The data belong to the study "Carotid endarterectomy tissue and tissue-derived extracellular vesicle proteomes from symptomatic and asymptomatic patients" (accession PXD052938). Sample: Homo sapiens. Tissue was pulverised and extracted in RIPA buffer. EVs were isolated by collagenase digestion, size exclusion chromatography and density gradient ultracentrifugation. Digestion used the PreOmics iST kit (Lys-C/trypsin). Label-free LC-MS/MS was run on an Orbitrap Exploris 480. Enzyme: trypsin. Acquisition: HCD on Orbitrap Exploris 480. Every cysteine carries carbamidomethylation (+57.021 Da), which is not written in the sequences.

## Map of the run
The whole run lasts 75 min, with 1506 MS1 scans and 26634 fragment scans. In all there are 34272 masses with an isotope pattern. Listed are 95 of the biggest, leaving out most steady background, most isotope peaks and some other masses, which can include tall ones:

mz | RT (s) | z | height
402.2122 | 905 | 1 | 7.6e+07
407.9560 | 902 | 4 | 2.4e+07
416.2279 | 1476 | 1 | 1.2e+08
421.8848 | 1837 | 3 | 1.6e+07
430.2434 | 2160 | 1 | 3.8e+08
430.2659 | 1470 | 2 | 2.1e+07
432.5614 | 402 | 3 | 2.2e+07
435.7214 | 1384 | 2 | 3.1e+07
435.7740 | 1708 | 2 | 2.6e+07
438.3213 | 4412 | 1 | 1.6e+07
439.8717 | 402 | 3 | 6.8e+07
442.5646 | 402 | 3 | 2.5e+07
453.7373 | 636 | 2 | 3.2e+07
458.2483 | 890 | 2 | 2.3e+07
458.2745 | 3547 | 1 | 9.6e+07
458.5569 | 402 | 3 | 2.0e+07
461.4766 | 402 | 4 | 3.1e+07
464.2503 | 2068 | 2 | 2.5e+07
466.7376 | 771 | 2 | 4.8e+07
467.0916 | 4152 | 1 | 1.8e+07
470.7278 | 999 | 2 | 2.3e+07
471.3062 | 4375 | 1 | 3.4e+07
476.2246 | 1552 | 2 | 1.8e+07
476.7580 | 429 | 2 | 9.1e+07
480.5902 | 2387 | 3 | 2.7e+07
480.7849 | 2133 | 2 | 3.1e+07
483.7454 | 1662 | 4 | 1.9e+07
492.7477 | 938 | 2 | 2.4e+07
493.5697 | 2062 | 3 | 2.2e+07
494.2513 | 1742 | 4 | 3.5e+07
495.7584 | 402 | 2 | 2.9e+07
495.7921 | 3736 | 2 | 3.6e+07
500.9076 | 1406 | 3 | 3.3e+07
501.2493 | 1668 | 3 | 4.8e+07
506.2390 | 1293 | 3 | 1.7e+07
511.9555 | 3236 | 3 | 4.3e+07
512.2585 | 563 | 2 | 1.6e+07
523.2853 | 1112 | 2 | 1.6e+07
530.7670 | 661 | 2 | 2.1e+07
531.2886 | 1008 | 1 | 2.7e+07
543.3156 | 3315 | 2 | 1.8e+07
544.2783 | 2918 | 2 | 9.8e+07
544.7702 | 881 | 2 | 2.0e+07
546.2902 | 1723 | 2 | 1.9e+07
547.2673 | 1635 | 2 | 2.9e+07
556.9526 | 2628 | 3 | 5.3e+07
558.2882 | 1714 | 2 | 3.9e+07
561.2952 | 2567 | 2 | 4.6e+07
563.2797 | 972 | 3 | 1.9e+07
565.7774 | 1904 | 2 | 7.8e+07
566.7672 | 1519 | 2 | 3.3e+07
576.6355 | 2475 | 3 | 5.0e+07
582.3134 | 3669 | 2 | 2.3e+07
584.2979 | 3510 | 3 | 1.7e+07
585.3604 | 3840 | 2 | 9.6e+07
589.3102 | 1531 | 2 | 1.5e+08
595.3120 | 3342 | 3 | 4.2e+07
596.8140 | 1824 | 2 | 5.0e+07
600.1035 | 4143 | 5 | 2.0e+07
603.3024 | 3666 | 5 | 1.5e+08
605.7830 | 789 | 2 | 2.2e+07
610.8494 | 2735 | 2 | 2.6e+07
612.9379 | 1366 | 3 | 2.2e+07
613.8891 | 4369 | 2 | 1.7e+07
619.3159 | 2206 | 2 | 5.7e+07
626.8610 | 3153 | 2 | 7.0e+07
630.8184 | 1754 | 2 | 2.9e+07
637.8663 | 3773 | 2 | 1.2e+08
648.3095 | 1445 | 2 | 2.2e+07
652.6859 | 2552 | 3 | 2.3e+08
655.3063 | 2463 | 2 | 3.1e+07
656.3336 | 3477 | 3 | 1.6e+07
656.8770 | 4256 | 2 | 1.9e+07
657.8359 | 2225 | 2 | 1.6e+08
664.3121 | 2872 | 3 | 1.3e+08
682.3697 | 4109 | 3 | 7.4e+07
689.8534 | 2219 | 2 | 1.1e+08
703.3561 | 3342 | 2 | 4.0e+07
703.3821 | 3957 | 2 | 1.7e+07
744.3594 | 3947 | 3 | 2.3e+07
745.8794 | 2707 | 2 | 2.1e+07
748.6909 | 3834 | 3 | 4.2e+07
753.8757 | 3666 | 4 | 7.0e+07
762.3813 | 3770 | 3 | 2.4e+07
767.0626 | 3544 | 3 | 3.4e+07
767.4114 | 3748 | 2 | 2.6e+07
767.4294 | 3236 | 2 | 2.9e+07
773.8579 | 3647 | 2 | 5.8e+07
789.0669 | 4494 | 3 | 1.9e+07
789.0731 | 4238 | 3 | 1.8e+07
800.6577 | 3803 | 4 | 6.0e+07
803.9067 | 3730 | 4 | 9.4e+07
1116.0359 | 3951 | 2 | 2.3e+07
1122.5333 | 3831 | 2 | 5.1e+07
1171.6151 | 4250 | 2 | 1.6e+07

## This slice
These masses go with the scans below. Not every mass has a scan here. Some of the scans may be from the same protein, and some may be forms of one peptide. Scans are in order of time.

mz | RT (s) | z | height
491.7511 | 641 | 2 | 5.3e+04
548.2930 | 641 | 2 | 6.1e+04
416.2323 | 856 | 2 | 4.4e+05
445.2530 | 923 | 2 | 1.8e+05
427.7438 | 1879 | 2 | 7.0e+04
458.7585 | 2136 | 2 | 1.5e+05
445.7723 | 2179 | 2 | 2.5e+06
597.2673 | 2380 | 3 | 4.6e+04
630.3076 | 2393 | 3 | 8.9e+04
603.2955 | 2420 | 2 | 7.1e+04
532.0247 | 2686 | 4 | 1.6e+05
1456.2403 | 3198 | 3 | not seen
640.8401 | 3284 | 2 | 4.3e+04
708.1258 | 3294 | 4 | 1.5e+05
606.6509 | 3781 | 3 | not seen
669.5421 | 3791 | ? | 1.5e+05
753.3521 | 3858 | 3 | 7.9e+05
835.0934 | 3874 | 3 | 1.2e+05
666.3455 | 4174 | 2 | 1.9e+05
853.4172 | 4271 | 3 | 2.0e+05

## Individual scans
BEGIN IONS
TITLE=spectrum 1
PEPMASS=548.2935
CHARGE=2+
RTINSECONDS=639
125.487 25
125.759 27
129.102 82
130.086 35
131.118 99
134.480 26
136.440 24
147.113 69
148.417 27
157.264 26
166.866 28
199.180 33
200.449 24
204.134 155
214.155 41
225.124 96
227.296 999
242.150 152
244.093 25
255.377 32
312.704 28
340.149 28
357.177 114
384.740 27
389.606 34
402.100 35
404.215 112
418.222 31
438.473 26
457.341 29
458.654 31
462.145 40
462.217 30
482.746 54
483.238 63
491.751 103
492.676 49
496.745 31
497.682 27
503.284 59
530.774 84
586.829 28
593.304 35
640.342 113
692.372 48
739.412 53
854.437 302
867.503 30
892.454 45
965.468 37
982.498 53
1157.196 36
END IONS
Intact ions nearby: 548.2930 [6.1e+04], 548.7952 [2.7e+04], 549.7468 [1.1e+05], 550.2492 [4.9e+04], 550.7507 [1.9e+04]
Fragment annotation:
  129.102 y1-18
  130.086 y1-17
  147.113 y1
  204.134 y2
  214.155 a2
  225.124 b2-17
  242.150 b2
  244.093 QD internal
  340.149 b3-17
  357.177 b3
  404.215 y4
  482.746 y9-18^2
  483.238 y9-17^2
  491.751 y9^2
  503.284 y5
  593.304 b5
  640.342 y6
  692.372 b6
  739.412 y7
  854.437 y8
  892.454 b8
  965.468 y9-17
  982.498 y9
Plausible peptides:
1. LQDVHVAEGK (prob. 99%)

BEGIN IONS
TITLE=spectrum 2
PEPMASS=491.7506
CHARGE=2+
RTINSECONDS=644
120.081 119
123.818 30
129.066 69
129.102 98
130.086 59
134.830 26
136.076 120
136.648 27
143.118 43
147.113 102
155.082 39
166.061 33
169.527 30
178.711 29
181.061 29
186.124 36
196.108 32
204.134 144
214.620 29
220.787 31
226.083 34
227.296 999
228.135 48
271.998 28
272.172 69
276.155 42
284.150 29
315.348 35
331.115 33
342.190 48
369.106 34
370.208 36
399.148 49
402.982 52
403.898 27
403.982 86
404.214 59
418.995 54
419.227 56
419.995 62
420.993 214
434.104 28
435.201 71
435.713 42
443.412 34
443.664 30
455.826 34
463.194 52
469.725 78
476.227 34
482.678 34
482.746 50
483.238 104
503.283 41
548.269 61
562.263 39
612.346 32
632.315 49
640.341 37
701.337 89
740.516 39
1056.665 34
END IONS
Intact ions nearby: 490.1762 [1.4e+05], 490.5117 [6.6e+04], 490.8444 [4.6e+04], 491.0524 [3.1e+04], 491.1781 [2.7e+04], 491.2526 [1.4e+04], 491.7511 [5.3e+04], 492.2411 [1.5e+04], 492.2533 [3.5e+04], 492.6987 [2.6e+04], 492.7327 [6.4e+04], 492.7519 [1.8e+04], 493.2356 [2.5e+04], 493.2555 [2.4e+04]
Compared with scan 1, this peptide measures about 113.09 Da lighter. The two peak together, so the shorter may have broken off the longer in the ion source. Recurring here: that scan's y1, y2, y4, y5 and y6.
Fragment annotation:
  129.102 y1-18
  130.086 y1-17
  147.113 y1
  186.124 y2-18
  204.134 y2
  226.083 b2-18
  370.208 y7^2
  404.214 y4
  463.194 b4-17
  482.746 precursor-18^2
  483.238 precursor-17^2
  503.283 y5
  562.263 b5-17
  632.315 b6-18
  640.341 y6
Plausible peptides:
1. QDVHVAEGK (prob. 99%)

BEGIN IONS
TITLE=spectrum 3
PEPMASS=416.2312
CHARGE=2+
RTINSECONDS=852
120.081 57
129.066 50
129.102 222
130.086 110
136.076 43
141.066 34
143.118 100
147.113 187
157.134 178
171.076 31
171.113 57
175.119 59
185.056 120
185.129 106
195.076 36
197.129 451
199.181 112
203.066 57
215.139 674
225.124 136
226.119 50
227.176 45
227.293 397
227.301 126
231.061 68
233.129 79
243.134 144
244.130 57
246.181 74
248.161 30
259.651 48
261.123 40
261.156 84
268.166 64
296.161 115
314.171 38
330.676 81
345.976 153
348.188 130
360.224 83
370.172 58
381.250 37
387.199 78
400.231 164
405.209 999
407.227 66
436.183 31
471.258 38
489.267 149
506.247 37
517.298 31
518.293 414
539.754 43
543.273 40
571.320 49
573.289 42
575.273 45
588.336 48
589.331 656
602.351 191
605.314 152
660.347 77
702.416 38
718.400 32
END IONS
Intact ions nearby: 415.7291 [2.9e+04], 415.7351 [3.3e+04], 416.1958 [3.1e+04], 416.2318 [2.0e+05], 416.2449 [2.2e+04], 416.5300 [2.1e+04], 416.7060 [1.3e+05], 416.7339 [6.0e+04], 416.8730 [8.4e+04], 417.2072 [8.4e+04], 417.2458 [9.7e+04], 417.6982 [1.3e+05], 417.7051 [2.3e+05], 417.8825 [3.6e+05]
Fragment annotation:
  129.102 y1-18
  130.086 y1-17
  143.118 LG-28 internal
  147.113 y1
  157.134 LA-28 internal
  171.113 LG internal
  185.129 LA internal
  215.139 a2
  225.124 b2-18
  243.134 b2
  244.130 y2-17
  259.651 y5^2
  261.156 y2
  296.161 b3-18
  314.171 b3
  348.188 y3
  387.199 y4-18
  405.209 y4
  407.227 precursor-18^2
  518.293 y5
  571.320 y6-18
  589.331 y6
  702.416 y7
Plausible peptides:
1. ELALGSNK (prob. 99%)

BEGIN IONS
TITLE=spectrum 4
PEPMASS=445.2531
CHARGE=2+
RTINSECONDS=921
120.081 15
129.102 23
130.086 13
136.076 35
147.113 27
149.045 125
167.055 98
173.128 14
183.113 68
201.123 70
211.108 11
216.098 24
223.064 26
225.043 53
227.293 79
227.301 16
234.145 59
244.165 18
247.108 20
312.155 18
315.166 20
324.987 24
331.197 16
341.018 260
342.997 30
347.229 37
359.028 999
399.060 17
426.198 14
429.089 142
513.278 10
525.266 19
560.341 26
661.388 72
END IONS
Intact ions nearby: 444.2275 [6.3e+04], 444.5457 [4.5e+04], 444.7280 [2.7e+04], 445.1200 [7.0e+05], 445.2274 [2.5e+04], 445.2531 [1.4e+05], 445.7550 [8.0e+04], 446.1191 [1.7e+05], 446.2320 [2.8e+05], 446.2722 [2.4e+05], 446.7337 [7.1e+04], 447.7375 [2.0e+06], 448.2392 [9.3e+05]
Fragment annotation:
  129.102 y1-18
  130.086 y1-17
  147.113 y1
  201.123 a2
  211.108 b2-18
  234.145 y2
  312.155 b3-18
  331.197 y6^2
  347.229 y3
  426.198 b4-18
  525.266 b5-18
  560.341 y5
  661.388 y6
Plausible peptides:
1. EVTNVISK (prob. 99%)

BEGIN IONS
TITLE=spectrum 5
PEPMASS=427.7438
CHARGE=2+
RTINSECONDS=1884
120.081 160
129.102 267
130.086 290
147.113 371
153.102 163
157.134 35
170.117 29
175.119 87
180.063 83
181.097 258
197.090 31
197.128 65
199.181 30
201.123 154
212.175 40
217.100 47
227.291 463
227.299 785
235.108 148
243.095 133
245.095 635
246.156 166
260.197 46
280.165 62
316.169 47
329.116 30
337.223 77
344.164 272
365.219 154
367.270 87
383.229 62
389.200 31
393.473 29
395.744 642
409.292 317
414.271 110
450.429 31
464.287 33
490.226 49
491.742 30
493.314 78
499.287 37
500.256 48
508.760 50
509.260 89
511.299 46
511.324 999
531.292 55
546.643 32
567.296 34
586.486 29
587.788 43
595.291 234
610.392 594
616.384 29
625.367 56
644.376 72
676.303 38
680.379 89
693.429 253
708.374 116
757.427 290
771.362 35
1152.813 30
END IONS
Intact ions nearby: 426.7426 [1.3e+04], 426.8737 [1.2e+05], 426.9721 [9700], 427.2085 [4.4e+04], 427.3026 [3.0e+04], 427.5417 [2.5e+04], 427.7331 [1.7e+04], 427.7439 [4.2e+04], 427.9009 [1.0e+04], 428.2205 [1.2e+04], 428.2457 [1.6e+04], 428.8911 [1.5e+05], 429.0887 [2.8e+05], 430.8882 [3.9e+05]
Fragment annotation:
  129.102 y1-18
  130.086 y1-17
  147.113 y1
  181.097 b2-64
  197.128 VP internal
  217.100 a2
  245.095 b2
  260.197 y2
  280.165 b3-64
  316.169 a3
  344.164 b3
  365.219 PPGI internal
  395.744 precursor-64^2
  414.271 y4
  511.324 y5
  531.292 b6-64
  567.296 a6
  595.291 b6
  610.392 y6
  644.376 b7-64
  680.379 a7
  693.429 y7-64
  708.374 b7
  757.427 y7
Plausible peptides:
1. PM(ox)VPPGIK (prob. 99%)

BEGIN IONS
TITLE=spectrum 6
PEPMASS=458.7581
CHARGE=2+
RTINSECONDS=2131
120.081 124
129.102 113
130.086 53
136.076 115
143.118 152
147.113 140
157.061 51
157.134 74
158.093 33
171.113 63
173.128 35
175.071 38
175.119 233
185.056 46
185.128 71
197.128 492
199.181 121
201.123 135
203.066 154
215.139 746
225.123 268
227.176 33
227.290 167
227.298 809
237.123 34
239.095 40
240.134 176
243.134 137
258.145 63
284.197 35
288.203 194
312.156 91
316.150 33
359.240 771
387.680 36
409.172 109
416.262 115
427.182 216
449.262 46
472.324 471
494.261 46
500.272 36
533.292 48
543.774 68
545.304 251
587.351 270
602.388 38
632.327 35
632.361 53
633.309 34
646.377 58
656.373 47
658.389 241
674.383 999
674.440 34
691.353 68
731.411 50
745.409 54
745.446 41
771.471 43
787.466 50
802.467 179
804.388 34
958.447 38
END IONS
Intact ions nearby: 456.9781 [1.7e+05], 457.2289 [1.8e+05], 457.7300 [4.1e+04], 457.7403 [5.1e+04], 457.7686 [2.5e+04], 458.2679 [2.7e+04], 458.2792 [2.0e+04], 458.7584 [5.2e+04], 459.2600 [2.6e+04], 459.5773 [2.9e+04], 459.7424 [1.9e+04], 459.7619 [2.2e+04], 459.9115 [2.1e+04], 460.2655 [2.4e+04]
Fragment annotation:
  157.134 IA-28 internal
  158.093 y1-17
  173.128 LS-28 internal
  175.071 SD-28 internal
  175.119 y1
  185.056 SD-18 internal
  185.128 IA internal
  201.123 LS internal
  203.066 SD internal
  215.139 a2
  225.123 b2-18
  243.134 b2
  288.203 y2
  312.156 b3-18
  316.150 LSD internal
  359.240 y3
  427.182 b4-18
  472.324 y4
  587.351 y5
  656.373 y6-18
  674.383 y6
  787.466 y7
Plausible peptides:
1. ELSDIALR (prob. 99%)

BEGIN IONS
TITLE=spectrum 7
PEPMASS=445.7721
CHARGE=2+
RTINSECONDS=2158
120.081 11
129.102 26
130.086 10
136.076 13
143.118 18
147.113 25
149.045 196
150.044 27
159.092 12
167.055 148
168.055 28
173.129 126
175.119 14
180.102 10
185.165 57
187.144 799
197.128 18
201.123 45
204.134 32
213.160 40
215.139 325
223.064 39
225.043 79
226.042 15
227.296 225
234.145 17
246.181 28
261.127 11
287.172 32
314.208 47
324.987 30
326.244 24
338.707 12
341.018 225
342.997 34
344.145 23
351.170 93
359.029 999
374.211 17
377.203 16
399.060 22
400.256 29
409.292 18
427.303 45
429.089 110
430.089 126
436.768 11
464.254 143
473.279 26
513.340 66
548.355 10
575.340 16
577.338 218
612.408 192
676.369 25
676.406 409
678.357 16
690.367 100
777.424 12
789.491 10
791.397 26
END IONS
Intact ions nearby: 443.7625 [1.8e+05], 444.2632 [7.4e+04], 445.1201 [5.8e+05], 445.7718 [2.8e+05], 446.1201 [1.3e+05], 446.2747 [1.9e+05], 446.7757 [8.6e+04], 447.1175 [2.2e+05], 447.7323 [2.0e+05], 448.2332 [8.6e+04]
Fragment annotation:
  129.102 y1-18
  130.086 y1-17
  147.113 y1
  187.144 a2
  197.128 b2-18
  204.134 y2
  215.139 b2
  287.172 y3-64
  314.208 b3
  326.244 LVL internal
  338.707 y6^2
  351.170 y3
  374.211 LLM(ox) internal
  400.256 y4-64
  436.768 precursor-18^2
  464.254 y4
  473.279 VLLM(ox) internal
  513.340 y5-64
  577.338 y5
  612.408 y6-64
  676.406 y6
  789.491 y7
Plausible peptides:
1. TLVLLM(ox)GK (prob. 99%)

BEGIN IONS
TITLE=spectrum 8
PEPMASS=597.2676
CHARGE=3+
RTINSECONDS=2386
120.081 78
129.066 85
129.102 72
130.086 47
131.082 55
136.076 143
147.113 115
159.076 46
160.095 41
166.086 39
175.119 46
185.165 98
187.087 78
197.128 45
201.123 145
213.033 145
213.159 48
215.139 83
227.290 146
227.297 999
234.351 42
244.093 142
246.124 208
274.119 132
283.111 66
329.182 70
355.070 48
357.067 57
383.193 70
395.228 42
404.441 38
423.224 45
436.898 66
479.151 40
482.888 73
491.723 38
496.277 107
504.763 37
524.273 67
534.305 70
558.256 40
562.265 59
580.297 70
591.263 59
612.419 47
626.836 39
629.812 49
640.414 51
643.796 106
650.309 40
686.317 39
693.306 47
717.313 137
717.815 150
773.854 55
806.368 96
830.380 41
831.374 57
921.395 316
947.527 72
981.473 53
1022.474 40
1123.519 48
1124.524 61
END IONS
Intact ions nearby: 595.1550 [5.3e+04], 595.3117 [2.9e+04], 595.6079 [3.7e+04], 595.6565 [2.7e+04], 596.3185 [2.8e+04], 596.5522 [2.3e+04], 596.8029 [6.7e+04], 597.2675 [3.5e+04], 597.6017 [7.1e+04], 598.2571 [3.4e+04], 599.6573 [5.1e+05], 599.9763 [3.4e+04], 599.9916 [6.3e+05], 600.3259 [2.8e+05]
Fragment annotation: none
Plausible peptides: no confident match

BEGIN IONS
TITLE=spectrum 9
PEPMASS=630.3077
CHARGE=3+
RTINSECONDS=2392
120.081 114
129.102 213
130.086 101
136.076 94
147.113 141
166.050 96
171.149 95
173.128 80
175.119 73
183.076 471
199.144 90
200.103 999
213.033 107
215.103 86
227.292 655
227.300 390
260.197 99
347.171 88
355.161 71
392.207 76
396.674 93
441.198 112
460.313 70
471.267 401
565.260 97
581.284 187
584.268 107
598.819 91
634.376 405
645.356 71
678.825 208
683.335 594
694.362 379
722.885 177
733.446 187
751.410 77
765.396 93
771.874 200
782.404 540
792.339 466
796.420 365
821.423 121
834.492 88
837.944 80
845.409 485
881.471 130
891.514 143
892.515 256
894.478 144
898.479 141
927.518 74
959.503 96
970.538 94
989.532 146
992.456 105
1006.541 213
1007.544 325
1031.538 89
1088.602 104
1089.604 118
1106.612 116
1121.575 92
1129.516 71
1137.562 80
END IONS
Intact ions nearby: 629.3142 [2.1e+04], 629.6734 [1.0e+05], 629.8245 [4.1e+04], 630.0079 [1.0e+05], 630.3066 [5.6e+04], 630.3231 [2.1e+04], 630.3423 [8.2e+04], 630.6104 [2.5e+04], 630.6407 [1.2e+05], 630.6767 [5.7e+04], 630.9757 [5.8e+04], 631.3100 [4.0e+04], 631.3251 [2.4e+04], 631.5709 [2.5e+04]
Fragment annotation: none
Plausible peptides: unknown
A peptide near this m/z would explain some peaks: GGKPDEVVVDGTVSSTVLK/3 at m/z 629.67, with y1 147.113, y2 260.197, y4 460.313, b6 584.268, y6 634.376, b7 683.335, y7 733.446, b8 782.404, y8 834.492, b9 881.471, y9 891.514, y10 1006.541

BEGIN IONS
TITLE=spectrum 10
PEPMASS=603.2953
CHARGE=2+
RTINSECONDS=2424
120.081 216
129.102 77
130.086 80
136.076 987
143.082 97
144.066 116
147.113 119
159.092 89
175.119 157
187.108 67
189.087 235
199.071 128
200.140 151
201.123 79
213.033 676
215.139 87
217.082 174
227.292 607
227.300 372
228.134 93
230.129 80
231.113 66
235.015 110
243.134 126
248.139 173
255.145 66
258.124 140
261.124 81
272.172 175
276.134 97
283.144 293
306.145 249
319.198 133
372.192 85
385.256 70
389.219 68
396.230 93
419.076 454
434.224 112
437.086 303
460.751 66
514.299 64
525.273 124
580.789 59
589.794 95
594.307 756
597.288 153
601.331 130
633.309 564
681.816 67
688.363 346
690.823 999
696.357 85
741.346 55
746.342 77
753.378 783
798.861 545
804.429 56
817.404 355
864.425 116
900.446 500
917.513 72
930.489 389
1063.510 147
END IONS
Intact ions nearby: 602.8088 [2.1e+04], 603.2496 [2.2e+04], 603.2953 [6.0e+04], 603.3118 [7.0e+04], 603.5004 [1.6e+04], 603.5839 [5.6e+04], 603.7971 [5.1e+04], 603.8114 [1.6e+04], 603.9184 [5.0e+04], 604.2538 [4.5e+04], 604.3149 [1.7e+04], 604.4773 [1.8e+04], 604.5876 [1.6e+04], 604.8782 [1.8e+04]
Fragment annotation:
  120.081 immonium F
  129.102 y1-18
  130.086 y1-17
  136.076 immonium Y
  143.082 b2
  147.113 y1
  200.140 y2-18
  201.123 y2-17
  306.145 b3
  319.198 y3
  434.224 y4
  597.288 y5
  696.357 y6
  753.378 y7
  900.446 y8
  1063.510 y9
Plausible peptides:
1. AAYFGVYDTAK (prob. 99%)
Probably co-isolated: QFLESSELPR/2 at m/z 603.31, with y1 175.119, y2 272.172, b2 276.134, y3 385.256, b3 389.219, y4 514.299, y5 601.331, y6 688.363, y7 817.404, y8 930.489

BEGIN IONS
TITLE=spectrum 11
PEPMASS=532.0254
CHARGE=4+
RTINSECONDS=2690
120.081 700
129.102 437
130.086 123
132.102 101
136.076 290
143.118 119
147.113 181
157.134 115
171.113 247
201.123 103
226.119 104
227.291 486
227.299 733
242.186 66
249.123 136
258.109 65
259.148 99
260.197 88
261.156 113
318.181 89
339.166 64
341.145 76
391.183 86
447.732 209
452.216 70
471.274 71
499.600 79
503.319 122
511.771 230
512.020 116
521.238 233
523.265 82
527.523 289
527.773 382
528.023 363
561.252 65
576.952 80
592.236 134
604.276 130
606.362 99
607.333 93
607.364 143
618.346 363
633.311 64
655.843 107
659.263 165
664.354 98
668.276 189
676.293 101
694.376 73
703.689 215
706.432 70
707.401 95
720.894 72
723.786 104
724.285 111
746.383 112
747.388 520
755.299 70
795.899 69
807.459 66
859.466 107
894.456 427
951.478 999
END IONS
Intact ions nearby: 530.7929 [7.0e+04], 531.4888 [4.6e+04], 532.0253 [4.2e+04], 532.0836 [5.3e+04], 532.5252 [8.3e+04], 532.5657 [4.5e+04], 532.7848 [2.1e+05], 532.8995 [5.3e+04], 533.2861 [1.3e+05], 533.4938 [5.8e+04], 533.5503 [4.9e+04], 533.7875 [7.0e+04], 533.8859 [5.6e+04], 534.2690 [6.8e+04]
Fragment annotation:
  129.102 y1-18
  130.086 y1-17
  147.113 y1
  259.148 b5-18^2
  391.183 y6^2
  521.238 y4
  527.523 precursor-18^4
  527.773 precursor-17^4
  528.023 precursor-17^4 M+1
  561.252 y9^2
  604.276 y5-64
  607.333 b11-17^2
  664.354 b12-17^2
  668.276 y5
  720.894 b13-17^2
  746.383 b7-17
  795.899 y13^2
  859.466 b8-17
Plausible peptides:
1. QGIVHLDLKPENIM(ox)CVN(deam)K (prob. 80%)
2. none of these (prob. 20%)

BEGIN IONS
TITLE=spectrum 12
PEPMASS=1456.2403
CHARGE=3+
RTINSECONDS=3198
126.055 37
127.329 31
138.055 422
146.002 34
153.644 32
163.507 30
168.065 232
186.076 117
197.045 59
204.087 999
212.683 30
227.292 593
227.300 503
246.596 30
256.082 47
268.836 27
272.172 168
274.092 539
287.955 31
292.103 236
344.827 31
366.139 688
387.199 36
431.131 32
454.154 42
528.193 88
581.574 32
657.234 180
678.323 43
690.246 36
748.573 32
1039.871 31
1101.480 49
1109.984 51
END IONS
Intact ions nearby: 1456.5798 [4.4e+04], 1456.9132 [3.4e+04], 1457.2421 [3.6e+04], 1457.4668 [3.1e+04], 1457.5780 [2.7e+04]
Fragment annotation: none
Plausible peptides: no reliable match

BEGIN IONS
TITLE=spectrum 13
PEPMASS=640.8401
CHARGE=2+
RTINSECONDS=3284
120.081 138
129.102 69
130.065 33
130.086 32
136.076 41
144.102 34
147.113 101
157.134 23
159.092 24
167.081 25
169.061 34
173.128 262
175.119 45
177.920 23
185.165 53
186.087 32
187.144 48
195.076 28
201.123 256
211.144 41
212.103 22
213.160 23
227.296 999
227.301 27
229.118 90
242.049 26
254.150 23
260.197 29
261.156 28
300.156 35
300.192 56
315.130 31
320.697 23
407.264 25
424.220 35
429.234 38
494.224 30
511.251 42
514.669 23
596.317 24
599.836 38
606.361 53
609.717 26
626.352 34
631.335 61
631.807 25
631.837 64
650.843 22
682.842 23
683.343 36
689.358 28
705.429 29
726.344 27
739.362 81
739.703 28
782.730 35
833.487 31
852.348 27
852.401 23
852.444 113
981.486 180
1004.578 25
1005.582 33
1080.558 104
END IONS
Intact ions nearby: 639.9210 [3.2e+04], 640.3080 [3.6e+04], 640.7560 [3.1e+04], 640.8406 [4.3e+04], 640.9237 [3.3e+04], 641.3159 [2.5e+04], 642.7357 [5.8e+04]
Fragment annotation:
  129.102 y1-18
  130.086 y1-17
  136.076 immonium Y
  147.113 y1
  173.128 a2
  201.123 b2
  261.156 y2
  300.192 b3
  424.220 y3
  429.234 b4
  494.224 y4-17
  511.251 y4
  631.837 precursor-18^2
  739.362 y6
  852.444 y7
  981.486 y8
  1080.558 y9
Plausible peptides:
1. SLVELDLSYNK (prob. 99%)

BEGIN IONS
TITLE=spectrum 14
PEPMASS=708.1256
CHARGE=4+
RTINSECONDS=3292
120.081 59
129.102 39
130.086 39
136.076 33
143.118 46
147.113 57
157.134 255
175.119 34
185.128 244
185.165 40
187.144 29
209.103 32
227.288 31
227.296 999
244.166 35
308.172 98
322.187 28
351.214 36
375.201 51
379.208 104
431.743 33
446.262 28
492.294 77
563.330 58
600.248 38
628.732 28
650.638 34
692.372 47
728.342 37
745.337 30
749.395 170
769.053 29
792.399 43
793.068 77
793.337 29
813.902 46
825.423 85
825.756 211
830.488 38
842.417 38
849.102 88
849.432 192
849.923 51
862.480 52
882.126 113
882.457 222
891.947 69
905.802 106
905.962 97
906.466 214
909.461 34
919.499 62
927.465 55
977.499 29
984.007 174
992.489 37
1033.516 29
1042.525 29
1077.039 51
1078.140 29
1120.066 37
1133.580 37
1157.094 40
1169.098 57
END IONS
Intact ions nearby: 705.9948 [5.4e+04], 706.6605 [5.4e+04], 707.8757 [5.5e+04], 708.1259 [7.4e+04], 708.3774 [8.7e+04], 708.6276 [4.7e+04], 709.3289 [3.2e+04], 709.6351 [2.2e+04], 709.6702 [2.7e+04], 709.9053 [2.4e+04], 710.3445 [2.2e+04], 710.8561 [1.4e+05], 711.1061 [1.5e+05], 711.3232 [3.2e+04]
Fragment annotation: none
Plausible peptides: none found

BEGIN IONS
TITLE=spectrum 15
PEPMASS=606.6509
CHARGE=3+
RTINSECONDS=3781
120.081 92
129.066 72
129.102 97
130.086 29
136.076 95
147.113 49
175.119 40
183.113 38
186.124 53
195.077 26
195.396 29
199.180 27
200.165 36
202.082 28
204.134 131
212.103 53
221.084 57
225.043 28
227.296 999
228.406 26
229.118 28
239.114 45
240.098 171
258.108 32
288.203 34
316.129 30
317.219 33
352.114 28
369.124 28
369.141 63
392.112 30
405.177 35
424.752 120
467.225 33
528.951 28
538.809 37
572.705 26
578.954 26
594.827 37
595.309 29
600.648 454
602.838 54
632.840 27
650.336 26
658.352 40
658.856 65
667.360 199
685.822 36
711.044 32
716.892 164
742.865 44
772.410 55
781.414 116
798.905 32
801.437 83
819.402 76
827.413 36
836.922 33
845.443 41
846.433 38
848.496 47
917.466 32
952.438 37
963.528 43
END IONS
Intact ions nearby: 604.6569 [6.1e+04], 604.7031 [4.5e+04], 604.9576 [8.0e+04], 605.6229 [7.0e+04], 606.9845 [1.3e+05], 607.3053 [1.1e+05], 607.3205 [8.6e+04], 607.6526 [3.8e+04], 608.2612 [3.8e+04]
Fragment annotation:
  120.081 immonium F
  129.102 y1-18
  130.086 y1-17
  147.113 y1
  186.124 y2-18
  204.134 y2
  229.118 EV internal
  239.114 b2-18
  240.098 b2-17
  258.108 QE internal
  317.219 y3
  369.141 b3-17
  424.752 y7^2
  467.225 b4-18
  538.809 y9^2
  600.648 precursor-18^3
  602.838 y10^2
  658.352 y11-18^2
  667.360 y11^2
  685.822 b11-18^2
  716.892 y12^2
  772.410 y13-18^2
  781.414 y13^2
  798.905 b13-18^2
  827.413 b14-18^2
  845.443 y14^2
  848.496 y7
  952.438 b8-18
  963.528 y8
Plausible peptides:
1. QQEVEQLDFRDLLGK (prob. 99%)

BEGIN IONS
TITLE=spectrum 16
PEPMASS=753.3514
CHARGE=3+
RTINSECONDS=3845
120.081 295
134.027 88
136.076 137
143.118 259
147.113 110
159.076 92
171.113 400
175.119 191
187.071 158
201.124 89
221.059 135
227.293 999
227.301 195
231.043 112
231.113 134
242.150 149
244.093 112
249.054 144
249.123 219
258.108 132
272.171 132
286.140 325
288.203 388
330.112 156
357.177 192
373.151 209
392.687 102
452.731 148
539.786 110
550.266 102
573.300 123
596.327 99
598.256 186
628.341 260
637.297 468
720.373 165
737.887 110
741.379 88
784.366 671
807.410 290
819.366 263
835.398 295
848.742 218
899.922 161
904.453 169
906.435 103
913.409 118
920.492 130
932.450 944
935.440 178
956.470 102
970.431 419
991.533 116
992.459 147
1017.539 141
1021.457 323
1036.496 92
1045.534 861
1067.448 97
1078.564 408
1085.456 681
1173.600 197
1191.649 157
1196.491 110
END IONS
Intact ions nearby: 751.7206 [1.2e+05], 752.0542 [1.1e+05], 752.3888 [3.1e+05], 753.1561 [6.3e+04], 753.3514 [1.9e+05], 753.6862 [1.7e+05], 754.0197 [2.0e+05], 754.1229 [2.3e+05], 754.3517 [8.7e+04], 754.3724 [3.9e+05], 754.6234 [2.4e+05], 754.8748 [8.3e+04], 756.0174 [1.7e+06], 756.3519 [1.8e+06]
Fragment annotation: none
Plausible peptides: unassigned

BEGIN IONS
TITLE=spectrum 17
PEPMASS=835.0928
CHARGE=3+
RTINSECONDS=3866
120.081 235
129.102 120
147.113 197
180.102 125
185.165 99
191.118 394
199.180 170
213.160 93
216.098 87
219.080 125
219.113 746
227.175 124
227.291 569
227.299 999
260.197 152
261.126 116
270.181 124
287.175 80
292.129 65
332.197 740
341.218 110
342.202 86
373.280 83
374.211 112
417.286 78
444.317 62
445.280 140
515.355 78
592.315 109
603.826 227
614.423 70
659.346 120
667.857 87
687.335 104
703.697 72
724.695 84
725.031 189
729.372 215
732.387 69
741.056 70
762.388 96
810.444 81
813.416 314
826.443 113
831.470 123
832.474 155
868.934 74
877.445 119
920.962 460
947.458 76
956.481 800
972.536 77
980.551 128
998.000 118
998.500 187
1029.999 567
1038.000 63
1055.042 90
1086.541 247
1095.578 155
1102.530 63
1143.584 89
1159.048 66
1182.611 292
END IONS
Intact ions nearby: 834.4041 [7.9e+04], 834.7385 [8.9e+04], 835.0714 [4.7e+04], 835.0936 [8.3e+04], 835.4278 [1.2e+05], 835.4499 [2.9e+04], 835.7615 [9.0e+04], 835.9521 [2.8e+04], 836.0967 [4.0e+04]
Fragment annotation:
  120.081 immonium F
  129.102 y1-18
  147.113 y1
  191.118 a2
  199.180 LL-28 internal
  216.098 SQ internal
  219.080 M(ox)A internal
  219.113 b2
  227.175 LL internal
  260.197 y2
  261.126 LM(ox) internal
  292.129 QY internal
  332.197 b3
  373.280 y3
  374.211 LLM(ox) internal
  417.286 a4
  444.317 y4
  445.280 b4
  515.355 y5
  592.315 b5
  603.826 y11^2
  614.423 y6
  659.346 y12-17^2
  667.857 y12^2
  724.695 y19^3
  725.031 y19^3 M+1
  762.388 y20^3
  813.416 y14^2
  868.934 y15-17^2
  877.445 y15^2
  920.962 y16^2
  956.481 y17^2
  972.536 y9
  998.000 y18-64^2
  998.500 y18-64^2 M+1
  1029.999 y18^2
  1086.541 y19^2
Plausible peptides:
1. AFLLM(ox)ASQYQQPHENDVAALLK (prob. 99%)

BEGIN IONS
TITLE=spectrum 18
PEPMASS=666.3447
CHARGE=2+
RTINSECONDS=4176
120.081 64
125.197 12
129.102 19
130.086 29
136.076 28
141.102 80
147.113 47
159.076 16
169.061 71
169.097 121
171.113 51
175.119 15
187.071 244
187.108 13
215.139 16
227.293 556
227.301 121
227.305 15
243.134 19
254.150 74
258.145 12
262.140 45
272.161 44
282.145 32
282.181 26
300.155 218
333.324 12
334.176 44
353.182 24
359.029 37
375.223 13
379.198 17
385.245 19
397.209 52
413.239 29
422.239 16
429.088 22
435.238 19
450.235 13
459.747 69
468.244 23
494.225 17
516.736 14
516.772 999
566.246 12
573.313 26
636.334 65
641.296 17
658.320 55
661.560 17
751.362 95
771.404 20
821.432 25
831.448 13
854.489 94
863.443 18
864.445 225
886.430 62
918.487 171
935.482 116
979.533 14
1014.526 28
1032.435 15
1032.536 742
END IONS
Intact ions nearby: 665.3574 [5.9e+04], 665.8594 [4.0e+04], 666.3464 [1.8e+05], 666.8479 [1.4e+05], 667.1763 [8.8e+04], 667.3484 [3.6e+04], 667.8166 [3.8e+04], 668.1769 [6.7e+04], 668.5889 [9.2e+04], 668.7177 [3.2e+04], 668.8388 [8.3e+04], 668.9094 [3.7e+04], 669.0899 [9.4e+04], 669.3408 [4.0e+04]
Fragment annotation:
  120.081 immonium F
  129.102 y1-18
  130.086 y1-17
  141.102 PA-28 internal
  147.113 y1
  159.076 a2
  169.061 b2-18
  169.097 PA internal
  171.113 GI internal
  187.071 b2
  262.140 y2
  272.161 a3
  282.145 b3-18
  282.181 IPA internal
  300.155 b3
  375.223 y3
  379.198 b4-18
  397.209 b4
  450.235 b5-18
  468.244 b5
  516.772 y9^2
  573.313 y10^2
  636.334 y5
  658.320 PALDNF internal
  751.362 y6
  864.445 y7
  935.482 y8
  1014.526 y9-18
  1032.536 y9
Plausible peptides:
1. EGIPALDNFLDK (prob. 99%)

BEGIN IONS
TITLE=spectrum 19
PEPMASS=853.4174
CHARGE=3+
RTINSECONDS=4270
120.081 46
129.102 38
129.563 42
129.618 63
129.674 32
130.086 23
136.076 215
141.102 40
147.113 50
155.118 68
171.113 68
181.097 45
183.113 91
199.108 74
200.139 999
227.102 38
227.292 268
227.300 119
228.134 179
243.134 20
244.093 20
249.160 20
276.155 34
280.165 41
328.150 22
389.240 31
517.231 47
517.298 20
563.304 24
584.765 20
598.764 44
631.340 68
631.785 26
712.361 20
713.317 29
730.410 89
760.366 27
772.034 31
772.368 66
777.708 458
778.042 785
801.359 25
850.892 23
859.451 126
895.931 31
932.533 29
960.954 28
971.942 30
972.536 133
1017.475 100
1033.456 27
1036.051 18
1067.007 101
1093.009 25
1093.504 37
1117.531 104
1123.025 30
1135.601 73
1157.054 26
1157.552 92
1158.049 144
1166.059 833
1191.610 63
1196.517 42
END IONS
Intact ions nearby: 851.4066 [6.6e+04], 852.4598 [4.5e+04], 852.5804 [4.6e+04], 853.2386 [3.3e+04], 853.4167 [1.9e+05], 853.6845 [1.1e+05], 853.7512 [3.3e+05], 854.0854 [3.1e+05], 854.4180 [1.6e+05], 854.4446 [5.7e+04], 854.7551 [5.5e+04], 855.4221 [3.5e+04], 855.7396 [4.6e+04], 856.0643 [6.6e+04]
Fragment annotation:
  129.102 y1-18
  130.086 y1-17
  136.076 immonium Y
  147.113 y1
  171.113 PT-28 internal
  181.097 PT-18 internal
  199.108 PT internal
  200.139 a2
  228.134 b2
  243.134 LE internal
  244.093 NE internal
  276.155 y2
  389.240 y3
  517.298 y4
  631.340 y5
  730.410 y6
  777.708 y19^3
  778.042 y19^3 M+1
  859.451 y7
  895.931 y14^2
  972.536 y8
  1017.475 y16^2
  1067.007 y17^2
  1117.531 y18^2
  1135.601 y9
  1157.054 y19-18^2
  1157.552 y19-17^2
  1158.049 y19-17^2 M+1
  1166.059 y19^2
Plausible peptides:
1. NIPTVNENLENYYLEVNQLEK plus a sodium ion in place of a proton (+21.982 Da), site not determined (prob. 90%)

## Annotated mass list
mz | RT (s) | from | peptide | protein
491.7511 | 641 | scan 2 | QDVHVAEGK | MYLK
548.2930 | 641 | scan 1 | LQDVHVAEGK | MYLK
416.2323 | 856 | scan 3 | ELALGSNK | RNH1
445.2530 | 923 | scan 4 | EVTNVISK | MYLK
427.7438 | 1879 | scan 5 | PM(ox)VPPGIK | LUM
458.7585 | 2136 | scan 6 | ELSDIALR | ALDOC
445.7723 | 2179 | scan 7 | TLVLLM(ox)GK | PFN1
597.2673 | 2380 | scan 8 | no label | -
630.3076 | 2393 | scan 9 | no label | -
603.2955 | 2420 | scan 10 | AAYFGVYDTAK | SLC25A4 (or a close relative)
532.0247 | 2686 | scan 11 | QGIVHLDLKPENIM(ox)CVN(deam)K (uncertain) | MYLK, if the peptide is right
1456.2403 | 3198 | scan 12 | no label | -
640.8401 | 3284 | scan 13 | SLVELDLSYNK | LUM
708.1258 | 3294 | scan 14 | no label | -
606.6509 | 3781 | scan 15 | QQEVEQLDFRDLLGK | MYLK
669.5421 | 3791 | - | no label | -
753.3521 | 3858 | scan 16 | no label | -
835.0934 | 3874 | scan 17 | AFLLM(ox)ASQYQQPHENDVAALLK | CAP2
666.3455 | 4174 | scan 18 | EGIPALDNFLDK | EEF2
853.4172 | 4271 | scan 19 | NIPTVNENLENYYLEVNQLEK and a sodium ion in place of a proton (+21.982 Da), position not fixed by the fragments | LUM

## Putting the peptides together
- Scans 1, 2, 4 and 15: 4 peptides of Myosin light chain kinase, smooth muscle (MYLK, Q15746). These scans cover residues 274-281, 889-903 and 1104-1113 of its 1914 residues. Scan 11 may belong here too.
- Scans 5, 13 and 19: 3 peptides of Lumican (LUM, P51884). These scans cover residues 62-69, 255-265 and 268-288 of its 338 residues.